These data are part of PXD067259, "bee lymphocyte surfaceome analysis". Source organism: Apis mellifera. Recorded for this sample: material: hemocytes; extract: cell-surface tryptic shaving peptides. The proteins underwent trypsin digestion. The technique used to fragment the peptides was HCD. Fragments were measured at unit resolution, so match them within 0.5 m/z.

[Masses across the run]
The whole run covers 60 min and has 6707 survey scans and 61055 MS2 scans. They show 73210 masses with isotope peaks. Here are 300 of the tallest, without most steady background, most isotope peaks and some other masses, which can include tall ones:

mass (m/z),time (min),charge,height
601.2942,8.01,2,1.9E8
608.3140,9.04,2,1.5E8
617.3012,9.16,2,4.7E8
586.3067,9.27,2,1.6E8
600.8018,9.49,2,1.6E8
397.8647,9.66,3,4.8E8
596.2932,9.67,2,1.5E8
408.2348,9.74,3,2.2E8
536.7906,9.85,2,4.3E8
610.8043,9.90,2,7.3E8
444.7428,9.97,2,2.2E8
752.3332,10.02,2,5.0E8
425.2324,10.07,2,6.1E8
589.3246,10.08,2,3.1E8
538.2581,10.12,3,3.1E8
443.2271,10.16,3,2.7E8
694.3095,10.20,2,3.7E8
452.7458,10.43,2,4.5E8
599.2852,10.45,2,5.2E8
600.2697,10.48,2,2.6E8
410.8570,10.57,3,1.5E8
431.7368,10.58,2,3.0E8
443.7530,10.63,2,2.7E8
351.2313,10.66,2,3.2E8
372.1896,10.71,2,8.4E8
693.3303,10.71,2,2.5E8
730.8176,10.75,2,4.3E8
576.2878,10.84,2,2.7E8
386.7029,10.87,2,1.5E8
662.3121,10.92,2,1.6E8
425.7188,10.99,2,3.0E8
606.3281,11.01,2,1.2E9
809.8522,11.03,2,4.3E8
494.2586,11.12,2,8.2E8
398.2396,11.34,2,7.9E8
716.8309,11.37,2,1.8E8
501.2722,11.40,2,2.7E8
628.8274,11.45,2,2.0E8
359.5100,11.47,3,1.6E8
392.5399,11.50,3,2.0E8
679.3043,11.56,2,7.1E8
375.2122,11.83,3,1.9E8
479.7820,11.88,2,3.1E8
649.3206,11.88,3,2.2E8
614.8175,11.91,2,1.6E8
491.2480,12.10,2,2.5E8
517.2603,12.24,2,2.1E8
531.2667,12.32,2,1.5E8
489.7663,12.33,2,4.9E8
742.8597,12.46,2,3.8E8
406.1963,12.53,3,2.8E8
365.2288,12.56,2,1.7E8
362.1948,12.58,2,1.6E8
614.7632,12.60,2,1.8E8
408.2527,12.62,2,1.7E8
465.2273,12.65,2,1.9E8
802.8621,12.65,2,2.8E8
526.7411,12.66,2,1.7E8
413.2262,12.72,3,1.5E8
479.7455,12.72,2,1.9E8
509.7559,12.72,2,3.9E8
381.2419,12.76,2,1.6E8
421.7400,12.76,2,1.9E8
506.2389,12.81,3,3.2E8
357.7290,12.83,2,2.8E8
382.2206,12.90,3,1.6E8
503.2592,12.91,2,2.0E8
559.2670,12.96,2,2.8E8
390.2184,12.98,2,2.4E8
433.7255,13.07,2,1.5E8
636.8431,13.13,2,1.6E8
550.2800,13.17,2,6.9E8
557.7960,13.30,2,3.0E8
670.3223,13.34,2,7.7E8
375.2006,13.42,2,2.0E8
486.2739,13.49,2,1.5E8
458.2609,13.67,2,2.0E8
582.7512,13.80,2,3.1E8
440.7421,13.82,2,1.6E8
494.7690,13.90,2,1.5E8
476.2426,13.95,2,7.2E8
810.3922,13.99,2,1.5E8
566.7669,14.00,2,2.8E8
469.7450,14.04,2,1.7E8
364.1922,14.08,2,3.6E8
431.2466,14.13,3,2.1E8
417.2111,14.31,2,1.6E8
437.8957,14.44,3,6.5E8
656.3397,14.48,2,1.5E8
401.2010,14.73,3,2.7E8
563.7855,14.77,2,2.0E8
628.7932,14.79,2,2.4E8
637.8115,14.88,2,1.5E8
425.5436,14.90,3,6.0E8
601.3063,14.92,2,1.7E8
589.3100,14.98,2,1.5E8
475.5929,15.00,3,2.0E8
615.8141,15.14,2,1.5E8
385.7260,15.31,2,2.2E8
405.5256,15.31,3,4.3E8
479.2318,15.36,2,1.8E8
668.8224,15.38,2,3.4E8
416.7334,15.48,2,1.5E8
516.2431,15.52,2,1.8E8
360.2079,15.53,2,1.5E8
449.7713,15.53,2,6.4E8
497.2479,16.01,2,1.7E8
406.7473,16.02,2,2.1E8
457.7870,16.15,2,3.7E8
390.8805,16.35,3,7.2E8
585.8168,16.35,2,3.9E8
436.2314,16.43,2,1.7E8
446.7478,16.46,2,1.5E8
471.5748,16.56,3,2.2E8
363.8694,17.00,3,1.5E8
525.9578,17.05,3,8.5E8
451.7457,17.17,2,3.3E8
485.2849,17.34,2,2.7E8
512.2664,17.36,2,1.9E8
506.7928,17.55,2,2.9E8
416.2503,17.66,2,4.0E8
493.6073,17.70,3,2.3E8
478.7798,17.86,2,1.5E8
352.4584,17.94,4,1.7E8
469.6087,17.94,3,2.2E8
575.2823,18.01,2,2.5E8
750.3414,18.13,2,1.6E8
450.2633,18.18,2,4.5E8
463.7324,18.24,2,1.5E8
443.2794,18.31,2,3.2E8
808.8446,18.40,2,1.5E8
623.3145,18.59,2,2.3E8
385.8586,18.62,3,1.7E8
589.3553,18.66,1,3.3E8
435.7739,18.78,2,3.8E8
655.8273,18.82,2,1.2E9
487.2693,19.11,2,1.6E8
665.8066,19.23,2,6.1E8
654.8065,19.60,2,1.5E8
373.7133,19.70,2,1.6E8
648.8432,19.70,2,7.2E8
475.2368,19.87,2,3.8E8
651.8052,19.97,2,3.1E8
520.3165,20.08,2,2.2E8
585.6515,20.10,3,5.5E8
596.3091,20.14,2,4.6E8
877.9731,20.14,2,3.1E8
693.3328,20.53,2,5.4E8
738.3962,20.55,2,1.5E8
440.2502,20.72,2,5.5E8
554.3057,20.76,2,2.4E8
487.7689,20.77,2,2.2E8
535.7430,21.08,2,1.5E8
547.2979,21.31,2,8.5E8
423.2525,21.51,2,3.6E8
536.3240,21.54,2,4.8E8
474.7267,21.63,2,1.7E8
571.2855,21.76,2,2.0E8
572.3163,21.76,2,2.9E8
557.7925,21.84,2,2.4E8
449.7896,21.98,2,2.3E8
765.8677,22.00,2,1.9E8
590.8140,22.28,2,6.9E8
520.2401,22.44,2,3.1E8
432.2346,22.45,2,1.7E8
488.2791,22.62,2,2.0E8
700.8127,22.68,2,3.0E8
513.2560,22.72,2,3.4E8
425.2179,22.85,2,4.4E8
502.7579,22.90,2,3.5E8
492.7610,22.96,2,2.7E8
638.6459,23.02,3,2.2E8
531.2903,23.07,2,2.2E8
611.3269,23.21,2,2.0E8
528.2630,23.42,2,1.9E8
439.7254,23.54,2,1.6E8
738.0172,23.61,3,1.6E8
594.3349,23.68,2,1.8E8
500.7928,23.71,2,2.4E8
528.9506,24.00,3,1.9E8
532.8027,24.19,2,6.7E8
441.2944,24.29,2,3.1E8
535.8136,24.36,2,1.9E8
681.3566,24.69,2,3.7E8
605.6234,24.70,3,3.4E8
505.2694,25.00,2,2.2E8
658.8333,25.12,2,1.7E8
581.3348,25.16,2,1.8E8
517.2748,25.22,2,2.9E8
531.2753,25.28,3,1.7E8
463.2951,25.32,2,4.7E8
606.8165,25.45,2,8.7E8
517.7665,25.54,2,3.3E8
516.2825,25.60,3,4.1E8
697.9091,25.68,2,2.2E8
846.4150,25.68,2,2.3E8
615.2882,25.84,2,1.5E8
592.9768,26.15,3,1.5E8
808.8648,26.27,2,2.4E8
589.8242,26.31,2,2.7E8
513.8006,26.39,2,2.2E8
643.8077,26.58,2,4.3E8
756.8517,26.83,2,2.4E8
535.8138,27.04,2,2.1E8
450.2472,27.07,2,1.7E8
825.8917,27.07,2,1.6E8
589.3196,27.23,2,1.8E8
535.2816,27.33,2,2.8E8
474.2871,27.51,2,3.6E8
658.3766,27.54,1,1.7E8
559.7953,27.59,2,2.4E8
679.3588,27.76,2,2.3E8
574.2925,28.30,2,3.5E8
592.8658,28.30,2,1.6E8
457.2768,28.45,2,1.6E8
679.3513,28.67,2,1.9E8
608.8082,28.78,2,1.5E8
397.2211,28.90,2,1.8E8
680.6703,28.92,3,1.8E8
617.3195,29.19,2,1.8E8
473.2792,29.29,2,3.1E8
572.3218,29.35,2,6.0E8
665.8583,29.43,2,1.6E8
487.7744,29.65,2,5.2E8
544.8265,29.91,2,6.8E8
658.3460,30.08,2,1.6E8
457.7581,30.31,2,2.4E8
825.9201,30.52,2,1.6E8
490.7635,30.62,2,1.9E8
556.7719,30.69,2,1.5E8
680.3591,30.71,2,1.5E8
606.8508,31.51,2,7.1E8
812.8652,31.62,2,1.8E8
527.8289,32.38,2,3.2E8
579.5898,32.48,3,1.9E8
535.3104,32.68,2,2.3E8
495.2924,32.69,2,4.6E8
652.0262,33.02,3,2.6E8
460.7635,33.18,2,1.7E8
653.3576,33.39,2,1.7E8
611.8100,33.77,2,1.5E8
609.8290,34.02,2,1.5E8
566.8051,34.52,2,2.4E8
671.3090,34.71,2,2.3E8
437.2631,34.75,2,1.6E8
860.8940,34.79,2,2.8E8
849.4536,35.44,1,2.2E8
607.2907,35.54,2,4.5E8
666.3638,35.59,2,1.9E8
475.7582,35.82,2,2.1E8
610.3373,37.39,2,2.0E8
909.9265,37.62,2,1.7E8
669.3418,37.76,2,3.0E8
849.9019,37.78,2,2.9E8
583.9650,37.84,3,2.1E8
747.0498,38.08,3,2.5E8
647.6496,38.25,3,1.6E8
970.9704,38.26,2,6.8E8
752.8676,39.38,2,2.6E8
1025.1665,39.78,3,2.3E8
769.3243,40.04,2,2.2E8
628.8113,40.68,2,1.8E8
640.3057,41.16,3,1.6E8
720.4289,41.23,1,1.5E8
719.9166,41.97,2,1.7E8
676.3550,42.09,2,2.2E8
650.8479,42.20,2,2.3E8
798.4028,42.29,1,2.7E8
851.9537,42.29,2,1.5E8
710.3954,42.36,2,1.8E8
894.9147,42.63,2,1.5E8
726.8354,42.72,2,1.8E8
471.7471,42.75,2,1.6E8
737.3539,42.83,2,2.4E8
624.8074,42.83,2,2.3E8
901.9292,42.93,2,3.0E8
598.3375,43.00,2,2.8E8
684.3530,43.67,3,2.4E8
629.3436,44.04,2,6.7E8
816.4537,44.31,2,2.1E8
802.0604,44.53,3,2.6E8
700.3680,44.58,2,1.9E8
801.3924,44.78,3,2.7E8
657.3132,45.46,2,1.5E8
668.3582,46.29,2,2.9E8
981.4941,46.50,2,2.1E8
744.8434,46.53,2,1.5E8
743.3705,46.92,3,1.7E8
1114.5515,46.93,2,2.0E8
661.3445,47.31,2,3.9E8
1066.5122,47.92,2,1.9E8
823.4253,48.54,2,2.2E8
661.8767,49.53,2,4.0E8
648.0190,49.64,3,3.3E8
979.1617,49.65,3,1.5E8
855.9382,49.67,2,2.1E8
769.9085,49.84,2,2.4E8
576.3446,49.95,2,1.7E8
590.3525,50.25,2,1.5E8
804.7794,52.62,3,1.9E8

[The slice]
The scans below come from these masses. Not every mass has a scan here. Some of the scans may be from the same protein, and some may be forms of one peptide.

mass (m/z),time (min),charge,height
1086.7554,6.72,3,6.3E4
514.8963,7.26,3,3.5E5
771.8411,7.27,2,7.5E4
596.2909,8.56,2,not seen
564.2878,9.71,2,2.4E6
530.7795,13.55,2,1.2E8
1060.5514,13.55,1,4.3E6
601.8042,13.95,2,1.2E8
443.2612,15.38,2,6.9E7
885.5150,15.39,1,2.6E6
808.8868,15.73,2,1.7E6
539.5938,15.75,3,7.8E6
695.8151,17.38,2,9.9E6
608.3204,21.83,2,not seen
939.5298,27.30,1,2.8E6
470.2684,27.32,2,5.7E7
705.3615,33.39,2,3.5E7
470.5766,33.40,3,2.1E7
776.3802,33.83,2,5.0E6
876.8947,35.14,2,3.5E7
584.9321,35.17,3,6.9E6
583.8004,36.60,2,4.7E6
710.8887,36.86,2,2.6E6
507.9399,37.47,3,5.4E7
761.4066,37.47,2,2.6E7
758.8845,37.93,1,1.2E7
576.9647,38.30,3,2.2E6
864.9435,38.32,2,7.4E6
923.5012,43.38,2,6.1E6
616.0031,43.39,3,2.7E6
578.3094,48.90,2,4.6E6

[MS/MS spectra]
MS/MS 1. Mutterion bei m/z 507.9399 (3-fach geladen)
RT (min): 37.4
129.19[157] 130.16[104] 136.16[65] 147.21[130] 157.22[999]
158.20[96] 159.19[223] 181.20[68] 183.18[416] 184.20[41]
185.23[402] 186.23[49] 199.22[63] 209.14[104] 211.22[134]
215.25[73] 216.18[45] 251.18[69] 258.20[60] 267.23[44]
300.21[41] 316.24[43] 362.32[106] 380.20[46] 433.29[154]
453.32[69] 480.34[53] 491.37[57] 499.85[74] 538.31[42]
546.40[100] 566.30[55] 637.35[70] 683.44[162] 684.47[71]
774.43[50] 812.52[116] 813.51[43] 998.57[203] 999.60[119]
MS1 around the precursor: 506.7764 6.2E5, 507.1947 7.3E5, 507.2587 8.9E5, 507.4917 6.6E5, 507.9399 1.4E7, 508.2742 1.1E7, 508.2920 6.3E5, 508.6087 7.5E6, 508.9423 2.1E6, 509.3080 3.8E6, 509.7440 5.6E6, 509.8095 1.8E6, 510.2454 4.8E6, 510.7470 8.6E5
First choice: ALEPIWEHLASQK
Confidence in the match: 99%
Fragment ions: 129.19 y1-H2O, 147.21 y1, 157.22 a2, 159.19 imm(W), 185.23 b2, 258.20 y2-NH3, 362.32 y3, 433.29 y4, 499.85 y8 2+, 546.40 y5, 683.44 y6, 684.47 y6 isotope, 812.52 y7, 813.51 y7 isotope, 998.57 y8, 999.60 y8 isotope

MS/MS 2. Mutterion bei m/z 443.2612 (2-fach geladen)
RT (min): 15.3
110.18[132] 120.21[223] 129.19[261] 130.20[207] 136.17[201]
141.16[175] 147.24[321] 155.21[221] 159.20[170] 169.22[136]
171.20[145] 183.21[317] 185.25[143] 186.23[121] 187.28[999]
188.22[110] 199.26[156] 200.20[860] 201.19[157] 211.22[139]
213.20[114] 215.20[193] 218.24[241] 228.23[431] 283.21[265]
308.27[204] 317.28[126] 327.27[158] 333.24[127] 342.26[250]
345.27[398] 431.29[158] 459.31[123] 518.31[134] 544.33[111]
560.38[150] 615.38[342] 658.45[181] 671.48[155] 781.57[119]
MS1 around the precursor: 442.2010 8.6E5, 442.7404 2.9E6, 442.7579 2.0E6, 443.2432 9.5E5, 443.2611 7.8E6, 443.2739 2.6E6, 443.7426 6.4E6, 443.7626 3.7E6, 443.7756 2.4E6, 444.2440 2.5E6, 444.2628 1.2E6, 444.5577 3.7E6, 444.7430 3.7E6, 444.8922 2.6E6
First choice: NLNINVAK
Confidence in the match: 99%
Fragment ions: 129.19 y1-H2O, 147.24 y1, 200.20 a2, 211.22 b2-NH3, 218.24 y2, 228.23 b2, 317.28 y3, 342.26 b3, 431.29 y4, 544.33 y5, 658.45 y6

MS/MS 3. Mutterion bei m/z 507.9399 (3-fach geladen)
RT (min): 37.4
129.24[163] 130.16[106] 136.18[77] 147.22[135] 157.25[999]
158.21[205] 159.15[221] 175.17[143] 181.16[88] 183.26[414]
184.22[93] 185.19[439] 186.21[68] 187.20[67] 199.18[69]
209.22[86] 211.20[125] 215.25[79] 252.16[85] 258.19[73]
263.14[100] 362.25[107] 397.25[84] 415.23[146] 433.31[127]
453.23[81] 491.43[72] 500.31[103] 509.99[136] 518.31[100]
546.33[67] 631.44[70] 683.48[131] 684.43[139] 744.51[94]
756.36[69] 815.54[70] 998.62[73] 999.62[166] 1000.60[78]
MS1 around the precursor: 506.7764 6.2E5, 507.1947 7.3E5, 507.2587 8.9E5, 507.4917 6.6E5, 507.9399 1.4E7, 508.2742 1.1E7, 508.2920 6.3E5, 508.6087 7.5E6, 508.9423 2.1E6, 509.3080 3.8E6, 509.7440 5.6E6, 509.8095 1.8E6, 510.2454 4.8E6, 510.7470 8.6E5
Same precursor as scan 1 and at about the same time. Shared peaks include scan 1's b2, y1, y3, y4, y5, y6 and y8.
First choice: ALEPIWEHLASQK
Confidence in the match: 99%
Fragment ions: 129.24 y1-H2O or y2-H2O 2+, 147.22 y1, 157.25 a2, 159.15 imm(W), 185.19 b2, 258.19 y2-NH3, 362.25 y3, 415.23 y4-H2O, 433.31 y4, 546.33 y5, 683.48 y6, 998.62 y8

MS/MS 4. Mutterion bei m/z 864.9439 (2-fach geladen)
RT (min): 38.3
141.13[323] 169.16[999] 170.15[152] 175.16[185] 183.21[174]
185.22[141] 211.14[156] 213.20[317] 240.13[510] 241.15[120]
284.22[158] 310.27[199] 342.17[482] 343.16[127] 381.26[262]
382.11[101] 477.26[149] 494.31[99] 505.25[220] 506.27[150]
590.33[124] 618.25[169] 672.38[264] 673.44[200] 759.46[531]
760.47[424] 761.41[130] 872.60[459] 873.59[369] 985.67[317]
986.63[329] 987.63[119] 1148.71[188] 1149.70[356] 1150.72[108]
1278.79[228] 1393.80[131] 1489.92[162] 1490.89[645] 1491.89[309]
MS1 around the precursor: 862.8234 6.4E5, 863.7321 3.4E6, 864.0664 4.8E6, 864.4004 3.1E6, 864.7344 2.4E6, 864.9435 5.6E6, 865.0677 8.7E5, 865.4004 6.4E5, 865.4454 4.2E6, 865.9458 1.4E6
First choice: PAAPDEYLISPITGER
Confidence in the match: 99%
Fragment ions: 141.13 a2, 169.16 b2, 175.16 y1, 240.13 b3, 672.38 y6, 759.46 y7, 872.60 y8, 985.67 y9, 1148.71 y10, 1489.92 y13

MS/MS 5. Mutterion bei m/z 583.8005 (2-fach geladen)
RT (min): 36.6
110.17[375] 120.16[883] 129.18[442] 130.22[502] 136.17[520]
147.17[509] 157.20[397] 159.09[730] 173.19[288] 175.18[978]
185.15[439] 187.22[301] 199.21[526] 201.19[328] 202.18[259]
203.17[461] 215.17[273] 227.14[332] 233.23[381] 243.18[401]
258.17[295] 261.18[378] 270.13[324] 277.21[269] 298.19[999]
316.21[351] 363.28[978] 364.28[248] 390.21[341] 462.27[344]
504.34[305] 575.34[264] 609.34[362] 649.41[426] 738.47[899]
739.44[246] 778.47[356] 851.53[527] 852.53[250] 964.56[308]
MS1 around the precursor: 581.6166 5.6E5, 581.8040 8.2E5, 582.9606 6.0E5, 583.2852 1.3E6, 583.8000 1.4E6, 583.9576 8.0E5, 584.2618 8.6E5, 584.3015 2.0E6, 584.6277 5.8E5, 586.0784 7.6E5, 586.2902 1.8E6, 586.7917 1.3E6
First choice: DSLIEFVSEK
Confidence in the match: 99%
Fragment ions: 120.16 imm(F), 129.18 y1-H2O, 147.17 y1, 175.18 a2, 185.15 b2-H2O, 203.17 b2, 258.17 y2-H2O, 298.19 b3-H2O, 316.21 b3, 363.28 y3, 364.28 y3 isotope, 462.27 y4, 609.34 y5, 738.47 y6, 739.44 y6 isotope, 851.53 y7, 852.53 y7 isotope, 964.56 y8

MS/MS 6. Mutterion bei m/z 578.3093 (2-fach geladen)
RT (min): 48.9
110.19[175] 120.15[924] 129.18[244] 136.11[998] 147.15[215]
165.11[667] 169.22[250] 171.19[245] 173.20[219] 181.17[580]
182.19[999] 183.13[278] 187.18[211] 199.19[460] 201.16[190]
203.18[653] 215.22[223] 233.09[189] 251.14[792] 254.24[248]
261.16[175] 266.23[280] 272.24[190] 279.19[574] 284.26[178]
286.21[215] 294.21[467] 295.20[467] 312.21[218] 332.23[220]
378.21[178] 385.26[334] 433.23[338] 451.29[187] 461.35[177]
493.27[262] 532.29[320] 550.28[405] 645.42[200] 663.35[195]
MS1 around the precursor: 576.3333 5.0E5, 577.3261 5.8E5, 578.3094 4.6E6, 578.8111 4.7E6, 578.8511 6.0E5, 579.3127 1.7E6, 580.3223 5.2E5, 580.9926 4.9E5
First choice: FMVTALPTIY
Confidence in the match: 99%
Fragment ions: 136.11 imm(Y), 182.19 y1, 251.14 a2, 261.16 b2-H2O, 279.19 b2, 295.20 y2, 378.21 b3, 451.29 a4, 493.27 y4, 532.29 b5-H2O, 550.28 b5, 645.42 b6-H2O, 663.35 b6

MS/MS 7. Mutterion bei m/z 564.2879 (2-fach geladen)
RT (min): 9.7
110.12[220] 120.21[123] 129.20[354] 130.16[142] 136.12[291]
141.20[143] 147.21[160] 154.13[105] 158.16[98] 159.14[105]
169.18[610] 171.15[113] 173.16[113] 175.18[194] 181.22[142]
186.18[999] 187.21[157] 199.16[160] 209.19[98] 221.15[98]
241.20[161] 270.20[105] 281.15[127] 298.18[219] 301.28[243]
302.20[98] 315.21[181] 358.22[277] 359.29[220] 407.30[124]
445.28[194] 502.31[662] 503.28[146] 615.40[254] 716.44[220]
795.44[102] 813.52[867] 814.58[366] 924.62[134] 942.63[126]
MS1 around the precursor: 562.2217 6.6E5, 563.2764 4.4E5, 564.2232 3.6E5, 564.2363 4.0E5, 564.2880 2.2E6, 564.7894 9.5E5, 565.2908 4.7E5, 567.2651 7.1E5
First choice: GQEPTIGSGPGK
Confidence in the match: 99%
Fragment ions: 129.20 y1-H2O, 147.21 y1, 158.16 a2, 169.18 b2-NH3, 186.18 b2, 298.18 b3-NH3, 301.28 y3, 315.21 b3, 358.22 y4, 407.30 y9 2+, 445.28 y5, 502.31 y6, 503.28 y6 isotope, 615.40 y7, 716.44 y8, 813.52 y9, 814.58 y9 isotope, 924.62 b10 or y10-H2O, 942.63 y10

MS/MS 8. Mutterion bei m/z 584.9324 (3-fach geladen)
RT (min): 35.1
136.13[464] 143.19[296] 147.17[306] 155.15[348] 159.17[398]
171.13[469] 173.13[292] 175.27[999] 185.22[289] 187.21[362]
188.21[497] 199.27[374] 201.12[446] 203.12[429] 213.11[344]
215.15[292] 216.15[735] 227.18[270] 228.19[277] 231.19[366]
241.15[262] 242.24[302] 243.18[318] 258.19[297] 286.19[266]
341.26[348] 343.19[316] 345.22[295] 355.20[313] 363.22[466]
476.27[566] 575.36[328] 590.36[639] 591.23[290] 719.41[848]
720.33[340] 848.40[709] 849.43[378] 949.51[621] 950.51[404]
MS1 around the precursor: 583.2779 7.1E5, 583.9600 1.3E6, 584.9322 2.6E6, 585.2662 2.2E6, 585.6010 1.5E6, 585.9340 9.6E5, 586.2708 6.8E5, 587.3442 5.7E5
First choice: NTFAEQLTEENWDR
Confidence in the match: 99%
Fragment ions: 159.17 imm(W), 175.27 y1, 188.21 a2, 216.15 b2, 345.22 b3-H2O, 363.22 b3, 476.27 y3, 590.36 y4, 591.23 y4 isotope, 719.41 y5, 720.33 y5 isotope, 848.40 y6, 849.43 y6 isotope, 949.51 y7, 950.51 y7 isotope

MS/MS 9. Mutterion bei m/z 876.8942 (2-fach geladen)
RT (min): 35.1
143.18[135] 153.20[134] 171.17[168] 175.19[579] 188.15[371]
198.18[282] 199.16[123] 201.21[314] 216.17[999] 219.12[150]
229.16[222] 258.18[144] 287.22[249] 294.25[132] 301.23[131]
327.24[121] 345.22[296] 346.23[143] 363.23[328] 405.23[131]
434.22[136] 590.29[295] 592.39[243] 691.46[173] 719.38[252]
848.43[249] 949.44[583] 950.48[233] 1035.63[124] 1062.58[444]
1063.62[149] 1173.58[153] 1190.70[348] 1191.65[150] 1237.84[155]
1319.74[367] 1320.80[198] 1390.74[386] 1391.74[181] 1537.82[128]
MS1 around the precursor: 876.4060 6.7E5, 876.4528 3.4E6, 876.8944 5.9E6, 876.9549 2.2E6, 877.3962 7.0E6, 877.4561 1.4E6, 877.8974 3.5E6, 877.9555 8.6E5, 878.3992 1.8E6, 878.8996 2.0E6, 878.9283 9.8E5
Same neutral mass as scan 8, in a different charge state and at about the same time. Recurring here: that scan's b2, b3, y1, y4, y5, y6 and y7.
First choice: NTFAEQLTEENWDR
Confidence in the match: 99%
Fragment ions: 175.19 y1, 188.15 a2, 198.18 b2-H2O, 216.17 b2, 345.22 b3-H2O, 363.23 b3, 434.22 b4, 590.29 y4, 691.46 b6, 719.38 y5, 848.43 y6, 949.44 y7, 950.48 y7 isotope, 1062.58 y8, 1063.62 y8 isotope, 1173.58 y9-NH3, 1190.70 y9, 1191.65 y9 isotope, 1319.74 y10, 1320.80 y10 isotope, 1390.74 y11, 1391.74 y11 isotope, 1537.82 y12

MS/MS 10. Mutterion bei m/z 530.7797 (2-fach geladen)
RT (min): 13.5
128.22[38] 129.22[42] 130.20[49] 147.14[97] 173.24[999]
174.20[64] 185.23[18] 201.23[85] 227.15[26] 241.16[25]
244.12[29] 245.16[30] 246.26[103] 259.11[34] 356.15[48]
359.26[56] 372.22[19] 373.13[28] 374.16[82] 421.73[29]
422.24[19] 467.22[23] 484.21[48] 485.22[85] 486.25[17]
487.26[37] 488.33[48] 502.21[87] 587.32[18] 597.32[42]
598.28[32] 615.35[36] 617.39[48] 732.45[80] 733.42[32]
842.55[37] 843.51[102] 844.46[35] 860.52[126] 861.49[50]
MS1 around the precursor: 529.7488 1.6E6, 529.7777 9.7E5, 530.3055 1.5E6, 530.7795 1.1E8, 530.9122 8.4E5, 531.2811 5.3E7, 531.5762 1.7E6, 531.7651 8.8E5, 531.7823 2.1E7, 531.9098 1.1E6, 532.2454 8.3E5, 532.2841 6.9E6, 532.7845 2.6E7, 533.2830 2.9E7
First choice: SIQDEEIVK
Confidence in the match: 99%
Fragment ions: 129.22 y1-H2O, 130.20 y1-NH3, 147.14 y1, 173.24 a2, 201.23 b2, 246.26 y2, 359.26 y3, 487.26 y8 2+, 488.33 y4, 617.39 y5, 732.45 y6, 733.42 y6 isotope, 842.55 y7-H2O, 843.51 y7-NH3, 844.46 y7-NH3 isotope, 860.52 y7, 861.49 y7 isotope

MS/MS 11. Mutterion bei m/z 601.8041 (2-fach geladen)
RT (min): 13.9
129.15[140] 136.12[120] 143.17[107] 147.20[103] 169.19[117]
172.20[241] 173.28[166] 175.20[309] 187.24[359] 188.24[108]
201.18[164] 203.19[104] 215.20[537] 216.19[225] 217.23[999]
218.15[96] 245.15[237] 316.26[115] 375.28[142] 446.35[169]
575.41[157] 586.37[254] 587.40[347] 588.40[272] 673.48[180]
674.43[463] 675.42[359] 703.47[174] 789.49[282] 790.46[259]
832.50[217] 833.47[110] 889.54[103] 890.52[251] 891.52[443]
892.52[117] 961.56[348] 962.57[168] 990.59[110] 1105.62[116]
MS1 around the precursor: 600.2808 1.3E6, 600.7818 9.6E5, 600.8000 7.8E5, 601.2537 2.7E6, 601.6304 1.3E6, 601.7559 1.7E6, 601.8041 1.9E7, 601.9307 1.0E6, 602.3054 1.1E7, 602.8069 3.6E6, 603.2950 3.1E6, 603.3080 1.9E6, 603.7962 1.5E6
First choice: VDVTDSPGLSGR
Confidence in the match: 90%
Fragment ions: 175.20 y1, 187.24 a2, 215.20 b2, 586.37 y6, 673.48 y7, 889.54 y9

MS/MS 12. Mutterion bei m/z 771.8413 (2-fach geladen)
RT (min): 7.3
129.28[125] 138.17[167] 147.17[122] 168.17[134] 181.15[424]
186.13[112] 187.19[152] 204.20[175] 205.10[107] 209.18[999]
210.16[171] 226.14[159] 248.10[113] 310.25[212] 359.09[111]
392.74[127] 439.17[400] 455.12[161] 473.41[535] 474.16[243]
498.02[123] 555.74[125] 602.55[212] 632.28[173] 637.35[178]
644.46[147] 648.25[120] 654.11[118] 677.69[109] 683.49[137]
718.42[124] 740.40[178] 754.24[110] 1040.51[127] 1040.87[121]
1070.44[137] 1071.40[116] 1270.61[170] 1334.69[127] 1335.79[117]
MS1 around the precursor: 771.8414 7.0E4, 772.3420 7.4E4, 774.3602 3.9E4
First choice: HATEPM(ox)EEEPQTK
Confidence in the match: 99%
Fragment ions: 129.28 y1-H2O, 147.17 y1, 181.15 a2, 209.18 b2, 248.10 y2, 310.25 b3, 439.17 b4, 473.41 y4, 602.55 y5, 683.49 b6, 1070.44 b9, 1071.40 b9 isotope, 1334.69 y11, 1335.79 y11 isotope

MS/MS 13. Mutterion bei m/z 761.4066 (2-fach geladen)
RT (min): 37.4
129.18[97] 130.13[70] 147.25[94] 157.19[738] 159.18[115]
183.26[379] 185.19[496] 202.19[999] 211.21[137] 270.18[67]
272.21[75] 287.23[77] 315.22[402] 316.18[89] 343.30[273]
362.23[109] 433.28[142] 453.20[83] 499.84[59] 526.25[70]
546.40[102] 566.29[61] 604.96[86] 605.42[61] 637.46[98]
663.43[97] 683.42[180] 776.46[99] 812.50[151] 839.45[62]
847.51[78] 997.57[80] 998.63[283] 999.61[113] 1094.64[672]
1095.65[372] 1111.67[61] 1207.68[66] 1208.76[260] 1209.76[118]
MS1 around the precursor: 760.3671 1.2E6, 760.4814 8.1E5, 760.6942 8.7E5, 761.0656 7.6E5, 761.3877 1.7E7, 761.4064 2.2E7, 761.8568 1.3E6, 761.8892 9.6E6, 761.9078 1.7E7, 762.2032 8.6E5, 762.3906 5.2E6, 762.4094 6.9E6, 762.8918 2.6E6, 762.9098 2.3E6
Same neutral mass as scan 1, in a different charge state and at about the same time. The peaks in common include scan 1's y1, y3, y4, y5, y6, y7, y8 and y8 2+.
First choice: ALEPIWEHLASQK
Confidence in the match: 99%
Fragment ions: 129.18 y1-H2O, 147.25 y1, 157.19 a2, 159.18 imm(W), 185.19 b2, 362.23 y3, 433.28 y4, 499.84 y8 2+, 546.40 y5, 604.96 y10 2+, 683.42 y6, 812.50 y7, 839.45 b7, 998.63 y8, 999.61 y8 isotope, 1094.64 y9-NH3, 1095.65 y9-NH3 isotope, 1111.67 y9, 1208.76 y10, 1209.76 y10 isotope

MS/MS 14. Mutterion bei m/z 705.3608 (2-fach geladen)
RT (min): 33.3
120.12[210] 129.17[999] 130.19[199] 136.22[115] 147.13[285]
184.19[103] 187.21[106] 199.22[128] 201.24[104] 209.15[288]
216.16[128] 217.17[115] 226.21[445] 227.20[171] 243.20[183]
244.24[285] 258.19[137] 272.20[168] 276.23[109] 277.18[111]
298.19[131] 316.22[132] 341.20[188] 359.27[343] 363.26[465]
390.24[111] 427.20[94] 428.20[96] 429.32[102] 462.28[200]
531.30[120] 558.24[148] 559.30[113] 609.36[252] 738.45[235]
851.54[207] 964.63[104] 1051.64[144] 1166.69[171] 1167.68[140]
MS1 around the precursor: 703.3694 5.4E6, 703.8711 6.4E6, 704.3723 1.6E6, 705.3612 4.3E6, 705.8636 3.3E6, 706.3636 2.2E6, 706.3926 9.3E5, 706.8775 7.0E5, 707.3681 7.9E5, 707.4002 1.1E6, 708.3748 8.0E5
Relative to scan 5, the neutral mass is about 243.12 Da heavier. Recurring here: that scan's y1, y3, y4, y5, y6, y7 and y8. Shifted by that mass: that scan's b3 to 559.30 (b5 here).
First choice: DKDSLIEFVSEK
Confidence in the match: 99%
Fragment ions: 120.12 imm(F), 129.17 y1-H2O, 147.13 y1, 216.16 a2, 226.21 b2-H2O, 244.24 b2, 258.19 y2-H2O, 276.23 y2, 341.20 b3-H2O, 359.27 b3, 363.26 y3, 428.20 b4-H2O, 429.32 b4-NH3, 462.28 y4, 531.30 a5, 559.30 b5, 609.36 y5, 738.45 y6, 851.54 y7, 964.63 y8, 1051.64 y9, 1166.69 y10, 1167.68 y10 isotope

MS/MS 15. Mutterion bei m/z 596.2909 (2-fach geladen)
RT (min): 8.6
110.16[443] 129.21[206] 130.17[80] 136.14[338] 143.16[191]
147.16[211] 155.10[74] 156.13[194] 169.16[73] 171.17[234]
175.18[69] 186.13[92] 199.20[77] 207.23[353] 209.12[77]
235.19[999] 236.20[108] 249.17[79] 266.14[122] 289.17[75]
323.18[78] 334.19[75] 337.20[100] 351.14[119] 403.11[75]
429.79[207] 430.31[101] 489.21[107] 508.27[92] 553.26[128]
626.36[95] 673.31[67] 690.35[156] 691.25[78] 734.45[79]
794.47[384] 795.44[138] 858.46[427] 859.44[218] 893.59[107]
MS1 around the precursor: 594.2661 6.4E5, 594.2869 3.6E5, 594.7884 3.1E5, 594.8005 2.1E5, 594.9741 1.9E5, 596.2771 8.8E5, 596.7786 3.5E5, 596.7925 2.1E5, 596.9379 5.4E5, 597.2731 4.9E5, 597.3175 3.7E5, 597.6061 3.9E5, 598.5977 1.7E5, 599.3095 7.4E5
First choice: VAESATEEEVK
Confidence in the match: 90%
Fragment ions: 129.21 y1-H2O, 143.16 a2, 147.16 y1, 171.17 b2, 403.11 y7 2+, 430.31 a5, 734.45 y6

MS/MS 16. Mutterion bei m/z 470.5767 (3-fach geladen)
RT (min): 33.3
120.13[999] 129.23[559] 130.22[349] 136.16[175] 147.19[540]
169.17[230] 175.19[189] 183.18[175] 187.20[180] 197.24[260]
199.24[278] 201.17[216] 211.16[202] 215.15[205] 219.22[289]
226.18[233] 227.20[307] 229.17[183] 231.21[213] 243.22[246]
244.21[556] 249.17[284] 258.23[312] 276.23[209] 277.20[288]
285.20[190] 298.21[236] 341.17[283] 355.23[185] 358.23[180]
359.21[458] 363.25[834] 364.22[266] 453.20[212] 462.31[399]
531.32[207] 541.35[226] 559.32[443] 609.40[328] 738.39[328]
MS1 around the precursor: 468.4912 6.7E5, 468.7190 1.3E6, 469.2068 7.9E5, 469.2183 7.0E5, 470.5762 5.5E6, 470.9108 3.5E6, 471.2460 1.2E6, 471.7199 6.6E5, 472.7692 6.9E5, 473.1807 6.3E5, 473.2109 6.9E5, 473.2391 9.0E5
The same neutral mass as scan 14, in a different charge state and at about the same time. The peaks in common include that scan's b3, b5, y1, y2, y3, y4, y5 and y6.
First choice: DKDSLIEFVSEK
Confidence in the match: 99%
Fragment ions: 120.13 imm(F), 129.23 y1-H2O, 147.19 y1, 226.18 b2-H2O, 227.20 b2-NH3, 244.21 b2, 258.23 y2-H2O, 276.23 y2, 341.17 b3-H2O, 359.21 b3, 363.25 y3, 364.22 y3 isotope, 462.31 y4, 531.32 a5, 541.35 b5-H2O, 559.32 b5, 609.40 y5, 738.39 y6

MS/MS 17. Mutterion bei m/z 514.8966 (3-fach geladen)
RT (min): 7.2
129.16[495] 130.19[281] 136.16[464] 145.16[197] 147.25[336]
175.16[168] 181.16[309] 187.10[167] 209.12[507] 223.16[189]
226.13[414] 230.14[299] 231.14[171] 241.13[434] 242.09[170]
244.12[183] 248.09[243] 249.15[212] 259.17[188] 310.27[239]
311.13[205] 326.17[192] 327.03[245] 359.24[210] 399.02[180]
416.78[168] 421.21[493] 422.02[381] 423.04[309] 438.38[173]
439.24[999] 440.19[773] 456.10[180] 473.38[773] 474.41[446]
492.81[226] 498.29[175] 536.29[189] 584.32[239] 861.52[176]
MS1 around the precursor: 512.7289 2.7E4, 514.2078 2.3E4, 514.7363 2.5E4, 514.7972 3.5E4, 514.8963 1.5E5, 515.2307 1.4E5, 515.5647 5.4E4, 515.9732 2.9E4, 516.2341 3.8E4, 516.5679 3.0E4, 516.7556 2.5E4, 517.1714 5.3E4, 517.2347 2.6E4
The same neutral mass as scan 12, in a different charge state and at about the same time. The peaks in common include that scan's b2, b3, b4, y1, y2 and y4.
First choice: HATEPM(ox)EEEPQTK
Confidence in the match: 99%
Fragment ions: 129.16 y1-H2O, 147.25 y1, 181.16 a2, 209.12 b2, 230.14 y2-H2O, 248.09 y2, 310.27 b3, 359.24 y3-NH3, 421.21 b4-H2O, 439.24 b4, 473.38 y4, 536.29 b5, 584.32 b10 2+ or y5-H2O

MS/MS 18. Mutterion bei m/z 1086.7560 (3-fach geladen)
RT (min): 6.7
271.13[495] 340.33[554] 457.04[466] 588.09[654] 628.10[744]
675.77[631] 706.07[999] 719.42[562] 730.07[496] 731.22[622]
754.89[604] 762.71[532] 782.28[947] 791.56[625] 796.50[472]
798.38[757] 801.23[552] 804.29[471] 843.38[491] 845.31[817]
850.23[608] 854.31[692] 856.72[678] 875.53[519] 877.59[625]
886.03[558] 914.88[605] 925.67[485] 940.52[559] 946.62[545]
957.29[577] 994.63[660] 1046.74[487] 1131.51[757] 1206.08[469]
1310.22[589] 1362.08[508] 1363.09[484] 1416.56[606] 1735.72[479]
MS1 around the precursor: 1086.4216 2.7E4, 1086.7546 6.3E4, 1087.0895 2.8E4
First choice: no reliable match

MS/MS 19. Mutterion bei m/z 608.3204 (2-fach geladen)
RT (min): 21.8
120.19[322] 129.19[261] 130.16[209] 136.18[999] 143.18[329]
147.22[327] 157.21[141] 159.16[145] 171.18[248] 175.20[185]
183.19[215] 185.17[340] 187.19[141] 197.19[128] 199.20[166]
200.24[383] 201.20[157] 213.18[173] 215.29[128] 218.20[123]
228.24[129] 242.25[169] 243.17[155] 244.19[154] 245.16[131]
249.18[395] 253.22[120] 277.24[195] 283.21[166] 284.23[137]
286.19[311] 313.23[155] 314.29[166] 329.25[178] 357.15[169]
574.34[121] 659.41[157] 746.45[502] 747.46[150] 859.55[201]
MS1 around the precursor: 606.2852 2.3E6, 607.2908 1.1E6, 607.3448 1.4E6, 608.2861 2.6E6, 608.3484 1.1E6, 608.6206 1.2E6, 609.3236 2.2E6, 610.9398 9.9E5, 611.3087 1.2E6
First choice: GIDALSGGELQR
Confidence in the match: 99%
Fragment ions: 143.18 a2, 157.21 y1-H2O, 171.18 b2, 175.20 y1, 286.19 b3, 329.25 a4, 357.15 b4, 659.41 y6, 746.45 y7, 747.46 y7 isotope, 859.55 y8

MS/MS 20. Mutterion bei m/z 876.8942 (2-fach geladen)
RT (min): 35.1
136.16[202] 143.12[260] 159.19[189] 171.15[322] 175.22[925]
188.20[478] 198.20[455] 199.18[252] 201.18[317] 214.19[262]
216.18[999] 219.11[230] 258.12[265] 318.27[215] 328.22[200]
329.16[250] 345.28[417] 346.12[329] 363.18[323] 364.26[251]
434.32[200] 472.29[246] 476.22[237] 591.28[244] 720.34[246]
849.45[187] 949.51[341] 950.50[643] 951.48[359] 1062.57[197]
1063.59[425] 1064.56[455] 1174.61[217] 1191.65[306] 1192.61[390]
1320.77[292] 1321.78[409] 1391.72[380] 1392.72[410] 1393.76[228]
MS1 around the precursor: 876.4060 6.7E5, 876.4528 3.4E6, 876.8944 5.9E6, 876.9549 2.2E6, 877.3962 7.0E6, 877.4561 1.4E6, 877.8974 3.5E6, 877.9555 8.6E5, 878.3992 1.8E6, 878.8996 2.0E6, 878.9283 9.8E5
The same precursor as scan 9 and at about the same time. The peaks in common include that scan's b2, b3, b4, y1, y7 and y8.
First choice: NTFAEQLTEENWDR
Confidence in the match: 98%
Fragment ions: 159.19 imm(W), 175.22 y1, 188.20 a2, 198.20 b2-H2O, 216.18 b2, 345.28 b3-H2O, 363.18 b3, 434.32 b4, 476.22 y3, 949.51 y7, 1062.57 y8

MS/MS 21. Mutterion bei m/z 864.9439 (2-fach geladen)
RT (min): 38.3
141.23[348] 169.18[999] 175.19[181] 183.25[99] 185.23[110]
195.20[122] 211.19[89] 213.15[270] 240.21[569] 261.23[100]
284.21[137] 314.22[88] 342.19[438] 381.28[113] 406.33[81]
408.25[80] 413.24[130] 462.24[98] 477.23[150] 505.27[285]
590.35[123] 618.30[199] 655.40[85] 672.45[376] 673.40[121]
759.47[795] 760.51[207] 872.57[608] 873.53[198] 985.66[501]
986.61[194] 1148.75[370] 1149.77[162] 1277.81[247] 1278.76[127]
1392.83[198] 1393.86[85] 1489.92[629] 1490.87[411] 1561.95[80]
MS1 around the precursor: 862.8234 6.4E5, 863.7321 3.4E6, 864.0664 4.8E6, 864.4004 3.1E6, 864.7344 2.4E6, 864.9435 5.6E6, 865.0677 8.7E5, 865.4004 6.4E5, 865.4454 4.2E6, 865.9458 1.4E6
The same precursor as scan 4 and at about the same time. Shared peaks include that scan's b3, y1, y6, y7, y8, y9, y10 and y13.
First choice: PAAPDEYLISPITGER
Confidence in the match: 99%
Fragment ions: 141.23 a2, 169.18 b2, 175.19 y1, 240.21 b3, 462.24 y4, 655.40 y6-NH3, 672.45 y6, 673.40 y6 isotope, 759.47 y7, 760.51 y7 isotope, 872.57 y8, 873.53 y8 isotope, 985.66 y9, 986.61 y9 isotope, 1148.75 y10, 1149.77 y10 isotope, 1277.81 y11, 1278.76 y11 isotope, 1392.83 y12, 1393.86 y12 isotope, 1489.92 y13, 1490.87 y13 isotope

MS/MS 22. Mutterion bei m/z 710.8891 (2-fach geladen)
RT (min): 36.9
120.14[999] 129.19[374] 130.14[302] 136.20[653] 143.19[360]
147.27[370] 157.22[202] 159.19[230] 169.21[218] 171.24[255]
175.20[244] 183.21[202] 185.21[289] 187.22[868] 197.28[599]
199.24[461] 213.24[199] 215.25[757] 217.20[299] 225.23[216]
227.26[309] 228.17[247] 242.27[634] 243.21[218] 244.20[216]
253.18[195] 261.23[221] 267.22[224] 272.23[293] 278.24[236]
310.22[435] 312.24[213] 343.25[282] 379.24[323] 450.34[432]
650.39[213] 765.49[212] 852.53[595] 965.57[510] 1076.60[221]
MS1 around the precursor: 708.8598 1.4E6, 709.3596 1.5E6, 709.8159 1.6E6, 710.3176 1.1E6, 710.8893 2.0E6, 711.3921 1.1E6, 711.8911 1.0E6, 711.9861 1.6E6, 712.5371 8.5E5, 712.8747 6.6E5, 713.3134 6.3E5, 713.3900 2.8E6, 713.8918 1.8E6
First choice: ITLQLSDTVATMK
Confidence in the match: 99%
Fragment ions: 129.19 y1-H2O, 147.27 y1, 187.22 a2, 197.28 b2-H2O, 215.25 b2, 261.23 y2-NH3, 278.24 y2, 310.22 b3-H2O, 379.24 y3, 450.34 y4, 650.39 y6, 765.49 y7, 852.53 y8, 965.57 y9, 1076.60 y10-NH3

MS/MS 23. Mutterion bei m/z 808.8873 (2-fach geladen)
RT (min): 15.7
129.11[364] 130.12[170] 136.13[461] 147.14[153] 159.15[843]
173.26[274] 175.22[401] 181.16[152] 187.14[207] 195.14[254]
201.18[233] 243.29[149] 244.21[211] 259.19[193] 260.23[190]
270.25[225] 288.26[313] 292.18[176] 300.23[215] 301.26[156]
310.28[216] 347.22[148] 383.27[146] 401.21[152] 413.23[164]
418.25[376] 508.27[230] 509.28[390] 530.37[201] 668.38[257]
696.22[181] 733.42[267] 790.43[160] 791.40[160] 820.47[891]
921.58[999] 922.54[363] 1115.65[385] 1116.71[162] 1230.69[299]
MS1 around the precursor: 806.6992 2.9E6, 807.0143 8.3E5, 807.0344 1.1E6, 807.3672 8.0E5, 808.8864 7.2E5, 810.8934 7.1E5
First choice: VTWDGHTSSVEAATR
Confidence in the match: 99%
Fragment ions: 159.15 imm(W), 173.26 a2, 175.22 y1, 201.18 b2, 259.19 y2-NH3, 347.22 y3, 401.21 y4-NH3, 418.25 y4, 668.38 a6, 733.42 y7, 820.47 y8, 921.58 y9, 922.54 y9 isotope, 1115.65 y11, 1116.71 y11 isotope, 1230.69 y12

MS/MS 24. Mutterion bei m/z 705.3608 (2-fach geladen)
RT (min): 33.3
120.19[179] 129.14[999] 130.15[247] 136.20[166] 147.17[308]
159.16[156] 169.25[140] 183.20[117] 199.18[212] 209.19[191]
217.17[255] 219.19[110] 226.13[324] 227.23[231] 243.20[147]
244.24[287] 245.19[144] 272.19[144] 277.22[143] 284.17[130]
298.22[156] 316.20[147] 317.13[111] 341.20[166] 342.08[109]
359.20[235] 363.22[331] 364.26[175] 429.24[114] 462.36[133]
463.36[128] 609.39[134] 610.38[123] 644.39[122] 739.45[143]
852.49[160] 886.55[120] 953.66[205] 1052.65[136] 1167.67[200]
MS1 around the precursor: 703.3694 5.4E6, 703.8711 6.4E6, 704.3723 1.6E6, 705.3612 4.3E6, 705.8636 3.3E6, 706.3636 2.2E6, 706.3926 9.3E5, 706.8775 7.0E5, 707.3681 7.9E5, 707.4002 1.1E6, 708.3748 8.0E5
Same precursor as scan 14 and at about the same time. The peaks in common include that scan's b2, b3, y1, y3, y4 and y5.
First choice: DKDSLIEFVSEK
Confidence in the match: 99%
Fragment ions: 120.19 imm(F), 129.14 y1-H2O, 147.17 y1, 226.13 b2-H2O, 244.24 b2, 341.20 b3-H2O, 359.20 b3, 363.22 y3, 429.24 b4-NH3, 462.36 y4, 609.39 y5, 644.39 a6

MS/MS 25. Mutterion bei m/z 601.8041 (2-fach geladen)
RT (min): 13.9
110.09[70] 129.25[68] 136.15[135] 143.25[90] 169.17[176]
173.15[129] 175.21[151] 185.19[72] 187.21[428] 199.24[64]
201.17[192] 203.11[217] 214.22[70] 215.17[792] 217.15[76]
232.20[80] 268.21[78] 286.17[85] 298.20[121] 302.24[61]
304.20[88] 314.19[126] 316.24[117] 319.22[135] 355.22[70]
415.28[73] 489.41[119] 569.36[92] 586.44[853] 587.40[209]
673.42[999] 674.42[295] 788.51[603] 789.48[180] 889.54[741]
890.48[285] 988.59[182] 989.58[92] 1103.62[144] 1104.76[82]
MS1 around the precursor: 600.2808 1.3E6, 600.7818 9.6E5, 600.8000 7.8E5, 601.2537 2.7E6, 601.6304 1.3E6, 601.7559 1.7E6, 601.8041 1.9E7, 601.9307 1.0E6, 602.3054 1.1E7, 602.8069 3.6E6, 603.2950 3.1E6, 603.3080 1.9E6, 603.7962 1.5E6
The same precursor as scan 11 and at about the same time. Shared peaks include scan 11's b2, y1, y6, y7 and y9.
First choice: VDVTDSPGLSGR
Confidence in the match: 99%
Fragment ions: 175.21 y1, 187.21 a2, 214.22 y2-H2O, 215.17 b2, 232.20 y2, 286.17 a3, 302.24 y3-NH3, 314.19 b3, 319.22 y3, 489.41 y5, 569.36 y6-NH3, 586.44 y6, 587.40 y6 isotope, 673.42 y7, 674.42 y7 isotope, 788.51 y8, 789.48 y8 isotope, 889.54 y9, 890.48 y9 isotope, 988.59 y10, 989.58 y10 isotope, 1103.62 y11, 1104.76 y11 isotope

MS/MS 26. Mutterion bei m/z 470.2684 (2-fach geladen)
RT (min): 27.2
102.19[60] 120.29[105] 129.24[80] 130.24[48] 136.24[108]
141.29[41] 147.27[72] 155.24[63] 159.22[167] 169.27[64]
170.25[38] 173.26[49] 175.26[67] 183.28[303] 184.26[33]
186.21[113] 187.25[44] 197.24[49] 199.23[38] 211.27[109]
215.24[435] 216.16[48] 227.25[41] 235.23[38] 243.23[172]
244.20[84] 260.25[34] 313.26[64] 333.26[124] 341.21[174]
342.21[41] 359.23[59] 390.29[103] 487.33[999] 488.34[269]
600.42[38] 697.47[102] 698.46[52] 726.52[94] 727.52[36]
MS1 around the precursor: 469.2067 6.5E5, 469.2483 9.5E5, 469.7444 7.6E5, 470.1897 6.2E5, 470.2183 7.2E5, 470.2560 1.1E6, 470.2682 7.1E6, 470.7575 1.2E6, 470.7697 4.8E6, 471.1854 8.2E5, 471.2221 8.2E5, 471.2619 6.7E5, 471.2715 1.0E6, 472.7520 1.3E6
First choice: IEPIPGWK
Confidence in the match: 99%
Fragment ions: 129.24 y1-H2O, 147.27 y1, 159.22 imm(W), 215.24 a2, 243.23 b2, 333.26 y2, 390.29 y3, 487.33 y4, 488.34 y4 isotope, 600.42 y5, 697.47 y6, 698.46 y6 isotope

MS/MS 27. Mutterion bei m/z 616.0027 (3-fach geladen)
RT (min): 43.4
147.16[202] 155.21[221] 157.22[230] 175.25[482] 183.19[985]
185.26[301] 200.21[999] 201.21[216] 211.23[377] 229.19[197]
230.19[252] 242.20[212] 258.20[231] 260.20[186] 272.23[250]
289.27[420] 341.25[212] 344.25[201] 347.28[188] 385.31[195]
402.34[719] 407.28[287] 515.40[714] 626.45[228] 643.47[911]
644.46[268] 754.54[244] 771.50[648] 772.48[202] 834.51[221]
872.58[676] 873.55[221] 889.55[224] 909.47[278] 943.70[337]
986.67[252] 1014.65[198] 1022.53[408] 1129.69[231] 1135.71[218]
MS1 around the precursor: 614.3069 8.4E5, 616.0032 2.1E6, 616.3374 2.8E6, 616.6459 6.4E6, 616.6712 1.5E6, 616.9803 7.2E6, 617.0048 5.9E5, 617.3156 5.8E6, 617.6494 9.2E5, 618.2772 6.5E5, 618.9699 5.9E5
First choice: LAQETVFAPGTAIEASLK
Confidence in the match: 90%
Fragment ions: 147.16 y1, 157.22 a2 or b3 2+, 185.26 b2, 242.20 y2-H2O, 260.20 y2, 347.28 y3, 643.47 y6-NH3 or y13-H2O 2+, 771.50 b7-H2O, 889.55 y9, 986.67 y10, 1014.65 b10

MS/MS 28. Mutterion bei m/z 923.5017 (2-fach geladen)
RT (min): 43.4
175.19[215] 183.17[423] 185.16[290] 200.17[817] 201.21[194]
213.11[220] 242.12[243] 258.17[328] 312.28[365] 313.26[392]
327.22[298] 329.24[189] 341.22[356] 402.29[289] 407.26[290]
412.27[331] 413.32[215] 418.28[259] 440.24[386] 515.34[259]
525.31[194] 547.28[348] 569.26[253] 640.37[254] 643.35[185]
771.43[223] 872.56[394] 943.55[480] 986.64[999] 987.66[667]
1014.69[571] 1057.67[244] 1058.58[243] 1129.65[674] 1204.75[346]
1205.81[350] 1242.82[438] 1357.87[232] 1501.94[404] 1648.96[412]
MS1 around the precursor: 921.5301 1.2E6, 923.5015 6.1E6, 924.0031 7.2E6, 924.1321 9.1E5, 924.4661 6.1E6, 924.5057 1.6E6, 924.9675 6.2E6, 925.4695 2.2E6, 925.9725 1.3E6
Same neutral mass as scan 27, in a different charge state and at about the same time. Recurring here: that scan's b2, b10 and y10.
First choice: LAQETVFAPGTAIEASLK
Confidence in the match: 90%
Fragment ions: 185.16 b2, 242.12 y2-H2O, 313.26 b3, 329.24 y3-H2O, 418.28 y4, 515.34 a5, 525.31 b5-H2O, 547.28 y5, 643.35 y6-NH3 or y13-H2O 2+, 771.43 b7-H2O, 872.56 y9-NH3, 986.64 y10, 987.66 y10 isotope, 1014.69 b10, 1057.67 y11, 1204.75 y12

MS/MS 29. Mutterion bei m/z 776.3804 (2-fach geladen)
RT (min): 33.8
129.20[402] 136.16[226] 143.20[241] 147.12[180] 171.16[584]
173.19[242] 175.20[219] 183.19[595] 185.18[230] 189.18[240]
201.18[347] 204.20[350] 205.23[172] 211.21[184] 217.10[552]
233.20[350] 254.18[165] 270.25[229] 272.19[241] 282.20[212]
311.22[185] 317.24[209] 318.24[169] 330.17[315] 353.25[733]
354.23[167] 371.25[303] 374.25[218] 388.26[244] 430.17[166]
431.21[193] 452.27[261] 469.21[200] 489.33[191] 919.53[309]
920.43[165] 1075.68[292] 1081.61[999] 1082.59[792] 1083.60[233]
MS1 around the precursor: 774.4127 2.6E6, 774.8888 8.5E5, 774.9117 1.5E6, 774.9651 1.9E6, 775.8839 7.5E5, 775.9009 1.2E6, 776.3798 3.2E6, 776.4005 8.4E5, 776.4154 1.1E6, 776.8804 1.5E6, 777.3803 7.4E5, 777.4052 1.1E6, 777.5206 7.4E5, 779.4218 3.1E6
First choice: TDIFGVGDEETAIGK
Confidence in the match: 99%
Fragment ions: 129.20 y1-H2O, 147.12 y1, 189.18 a2, 204.20 y2, 217.10 b2, 317.24 y3, 330.17 b3, 371.25 y4-NH3, 374.25 y7 2+, 388.26 y4, 489.33 y5, 919.53 y9, 920.43 y9 isotope, 1075.68 y11

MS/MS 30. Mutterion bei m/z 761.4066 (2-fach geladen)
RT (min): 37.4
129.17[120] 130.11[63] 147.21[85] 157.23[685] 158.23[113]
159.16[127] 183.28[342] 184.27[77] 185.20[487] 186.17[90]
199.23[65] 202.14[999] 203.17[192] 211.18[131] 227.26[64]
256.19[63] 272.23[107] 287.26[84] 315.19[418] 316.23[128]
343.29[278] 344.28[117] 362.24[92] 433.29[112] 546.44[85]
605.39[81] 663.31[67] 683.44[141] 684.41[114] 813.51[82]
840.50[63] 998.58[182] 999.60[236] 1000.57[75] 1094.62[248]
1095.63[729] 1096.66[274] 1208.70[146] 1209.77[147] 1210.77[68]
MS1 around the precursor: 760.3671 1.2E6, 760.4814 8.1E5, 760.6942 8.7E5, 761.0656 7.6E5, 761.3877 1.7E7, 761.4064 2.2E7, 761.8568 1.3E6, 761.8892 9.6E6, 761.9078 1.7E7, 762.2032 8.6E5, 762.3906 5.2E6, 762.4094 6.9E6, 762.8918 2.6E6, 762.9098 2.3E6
The same precursor as scan 13 and at about the same time. Recurring here: scan 13's b2, y1, y3, y4, y5, y6, y8 and y10.
First choice: ALEPIWEHLASQK
Confidence in the match: 99%
Fragment ions: 129.17 y1-H2O, 147.21 y1, 157.23 a2, 159.16 imm(W), 185.20 b2, 362.24 y3, 433.29 y4, 546.44 y5, 683.44 y6, 998.58 y8, 1094.62 y9-NH3, 1208.70 y10

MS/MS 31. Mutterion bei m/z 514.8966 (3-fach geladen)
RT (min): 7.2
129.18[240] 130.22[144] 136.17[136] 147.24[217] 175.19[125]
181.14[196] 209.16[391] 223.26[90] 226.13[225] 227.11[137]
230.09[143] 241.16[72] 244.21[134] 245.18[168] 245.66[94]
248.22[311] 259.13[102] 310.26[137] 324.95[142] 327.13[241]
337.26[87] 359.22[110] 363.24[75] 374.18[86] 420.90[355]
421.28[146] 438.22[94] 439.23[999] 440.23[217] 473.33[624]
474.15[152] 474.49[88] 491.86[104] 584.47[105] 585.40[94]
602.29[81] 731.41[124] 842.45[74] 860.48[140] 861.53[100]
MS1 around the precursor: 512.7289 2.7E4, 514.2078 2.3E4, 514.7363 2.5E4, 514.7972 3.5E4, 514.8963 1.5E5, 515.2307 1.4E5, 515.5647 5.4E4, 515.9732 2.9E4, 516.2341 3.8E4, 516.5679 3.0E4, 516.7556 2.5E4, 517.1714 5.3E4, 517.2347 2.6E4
Same precursor as scan 17 and at about the same time. Recurring here: that scan's b2, b3, b4, y1, y2 and y4.
First choice: HATEPM(ox)EEEPQTK
Confidence in the match: 99%
Fragment ions: 129.18 y1-H2O, 147.24 y1, 181.14 a2, 209.16 b2, 248.22 y2, 310.26 b3, 359.22 y3-NH3, 421.28 b4-H2O, 439.23 b4, 440.23 b4 isotope, 473.33 y4, 474.15 y4 isotope, 584.47 b10 2+, 602.29 y5, 731.41 y6, 842.45 y7-H2O, 860.48 y7

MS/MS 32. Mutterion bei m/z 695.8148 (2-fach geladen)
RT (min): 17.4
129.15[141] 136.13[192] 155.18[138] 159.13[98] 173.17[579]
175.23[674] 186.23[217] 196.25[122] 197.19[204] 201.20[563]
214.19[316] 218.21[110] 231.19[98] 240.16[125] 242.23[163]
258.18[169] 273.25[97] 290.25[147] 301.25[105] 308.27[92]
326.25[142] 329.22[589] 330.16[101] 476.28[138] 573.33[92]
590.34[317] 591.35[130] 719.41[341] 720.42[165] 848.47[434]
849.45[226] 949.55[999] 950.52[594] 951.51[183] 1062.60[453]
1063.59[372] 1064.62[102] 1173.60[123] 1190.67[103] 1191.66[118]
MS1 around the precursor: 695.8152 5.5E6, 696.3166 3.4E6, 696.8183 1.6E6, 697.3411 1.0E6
Against scan 9, this peptide measures about 362.16 Da lighter. The peaks in common include that scan's y1, y4, y5, y6, y7, y8 and y9. Moved by the same mass: scan 9's b6 to 329.22 (b3 here).
First choice: AEQLTEENWDR
Confidence in the match: 99%
Fragment ions: 159.13 imm(W), 173.17 a2, 175.23 y1, 201.20 b2, 273.25 y2-NH3, 290.25 y2, 301.25 a3, 329.22 b3, 476.28 y3, 573.33 y4-NH3, 590.34 y4, 591.35 y4 isotope, 719.41 y5, 720.42 y5 isotope, 848.47 y6, 849.45 y6 isotope, 949.55 y7, 950.52 y7 isotope, 1062.60 y8, 1063.59 y8 isotope, 1173.60 y9-NH3, 1190.67 y9

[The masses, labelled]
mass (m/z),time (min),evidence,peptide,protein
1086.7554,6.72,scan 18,unassigned,-
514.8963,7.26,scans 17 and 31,HATEPM(ox)EEEPQTK,Splicing factor 3A subunit 1 (A0A7M7R684)
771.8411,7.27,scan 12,HATEPM(ox)EEEPQTK,Splicing factor 3A subunit 1 (A0A7M7R684)
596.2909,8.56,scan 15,VAESATEEEVK,ATP-binding cassette sub-family E member 1 (A0A7M7GYE0)
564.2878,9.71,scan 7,GQEPTIGSGPGK,Splicing factor 3A subunit 1 (A0A7M7R684)
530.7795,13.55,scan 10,SIQDEEIVK,Thioredoxin-related transmembrane protein 1 (A0A7M7KZW4)
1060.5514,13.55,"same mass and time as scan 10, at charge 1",SIQDEEIVK,Thioredoxin-related transmembrane protein 1 (A0A7M7KZW4)
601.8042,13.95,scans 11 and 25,VDVTDSPGLSGR,Thioredoxin-related transmembrane protein 1 (A0A7M7KZW4)
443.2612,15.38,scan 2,NLNINVAK,Thioredoxin-related transmembrane protein 1 (A0A7M7KZW4)
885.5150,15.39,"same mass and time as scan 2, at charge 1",NLNINVAK,Thioredoxin-related transmembrane protein 1 (A0A7M7KZW4)
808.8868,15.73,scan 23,VTWDGHTSSVEAATR,Splicing factor 3A subunit 1 (A0A7M7R684)
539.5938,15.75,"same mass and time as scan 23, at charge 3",VTWDGHTSSVEAATR,Splicing factor 3A subunit 1 (A0A7M7R684)
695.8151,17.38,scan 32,AEQLTEENWDR,Thioredoxin-related transmembrane protein 1 (A0A7M7KZW4)
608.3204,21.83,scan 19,GIDALSGGELQR,ATP-binding cassette sub-family E member 1 (A0A7M7GYE0)
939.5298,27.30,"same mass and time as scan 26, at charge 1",IEPIPGWK,Thioredoxin-related transmembrane protein 1 (A0A7M7KZW4)
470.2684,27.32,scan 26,IEPIPGWK,Thioredoxin-related transmembrane protein 1 (A0A7M7KZW4)
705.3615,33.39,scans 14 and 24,DKDSLIEFVSEK,Thioredoxin-related transmembrane protein 1 (A0A7M7KZW4)
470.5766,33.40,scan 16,DKDSLIEFVSEK,Thioredoxin-related transmembrane protein 1 (A0A7M7KZW4)
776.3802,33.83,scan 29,TDIFGVGDEETAIGK,Splicing factor 3A subunit 1 (A0A7M7R684)
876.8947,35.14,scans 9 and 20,NTFAEQLTEENWDR,Thioredoxin-related transmembrane protein 1 (A0A7M7KZW4)
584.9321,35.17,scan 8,NTFAEQLTEENWDR,Thioredoxin-related transmembrane protein 1 (A0A7M7KZW4)
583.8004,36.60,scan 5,DSLIEFVSEK,Thioredoxin-related transmembrane protein 1 (A0A7M7KZW4)
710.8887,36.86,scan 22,ITLQLSDTVATMK,Splicing factor 3A subunit 1 (A0A7M7R684)
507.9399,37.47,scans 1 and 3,ALEPIWEHLASQK,Thioredoxin-related transmembrane protein 1 (A0A7M7KZW4)
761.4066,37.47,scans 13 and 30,ALEPIWEHLASQK,Thioredoxin-related transmembrane protein 1 (A0A7M7KZW4)
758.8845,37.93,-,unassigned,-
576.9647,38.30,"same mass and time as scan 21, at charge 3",PAAPDEYLISPITGER,Splicing factor 3A subunit 1 (A0A7M7R684)
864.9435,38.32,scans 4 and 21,PAAPDEYLISPITGER,Splicing factor 3A subunit 1 (A0A7M7R684)
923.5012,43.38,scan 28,LAQETVFAPGTAIEASLK,Splicing factor 3A subunit 1 (A0A7M7R684)
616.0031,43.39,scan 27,LAQETVFAPGTAIEASLK,Splicing factor 3A subunit 1 (A0A7M7R684)
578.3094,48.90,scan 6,FMVTALPTIY,Thioredoxin-related transmembrane protein 1 (A0A7M7KZW4)

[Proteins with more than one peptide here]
- Scans 1, 2, 3, 5, 6, 8, 9, 10, 11, 13, 14, 16, 20, 24, 25, 26, 30 and 32: 10 peptides of Thioredoxin-related transmembrane protein 1 (LOC414042, A0A7M7KZW4). These scans cover residues 32-45, 65-77, 79-108, 123-134, 139-146 and 236-244 of its 291 residues.
- Scans 4, 7, 12, 17, 21, 22, 23, 27, 28, 29 and 31: 7 peptides of Splicing factor 3A subunit 1 (409883, A0A7M7R684). These scans cover residues 94-105, 397-412, 442-459, 466-480, 493-507, 644-656 and 702-714 of its 766 residues.
- Scans 15 and 19: 2 peptides of ATP-binding cassette sub-family E member 1 (551235, A0A7M7GYE0). These scans cover residues 221-232 and 341-351 of its 608 residues.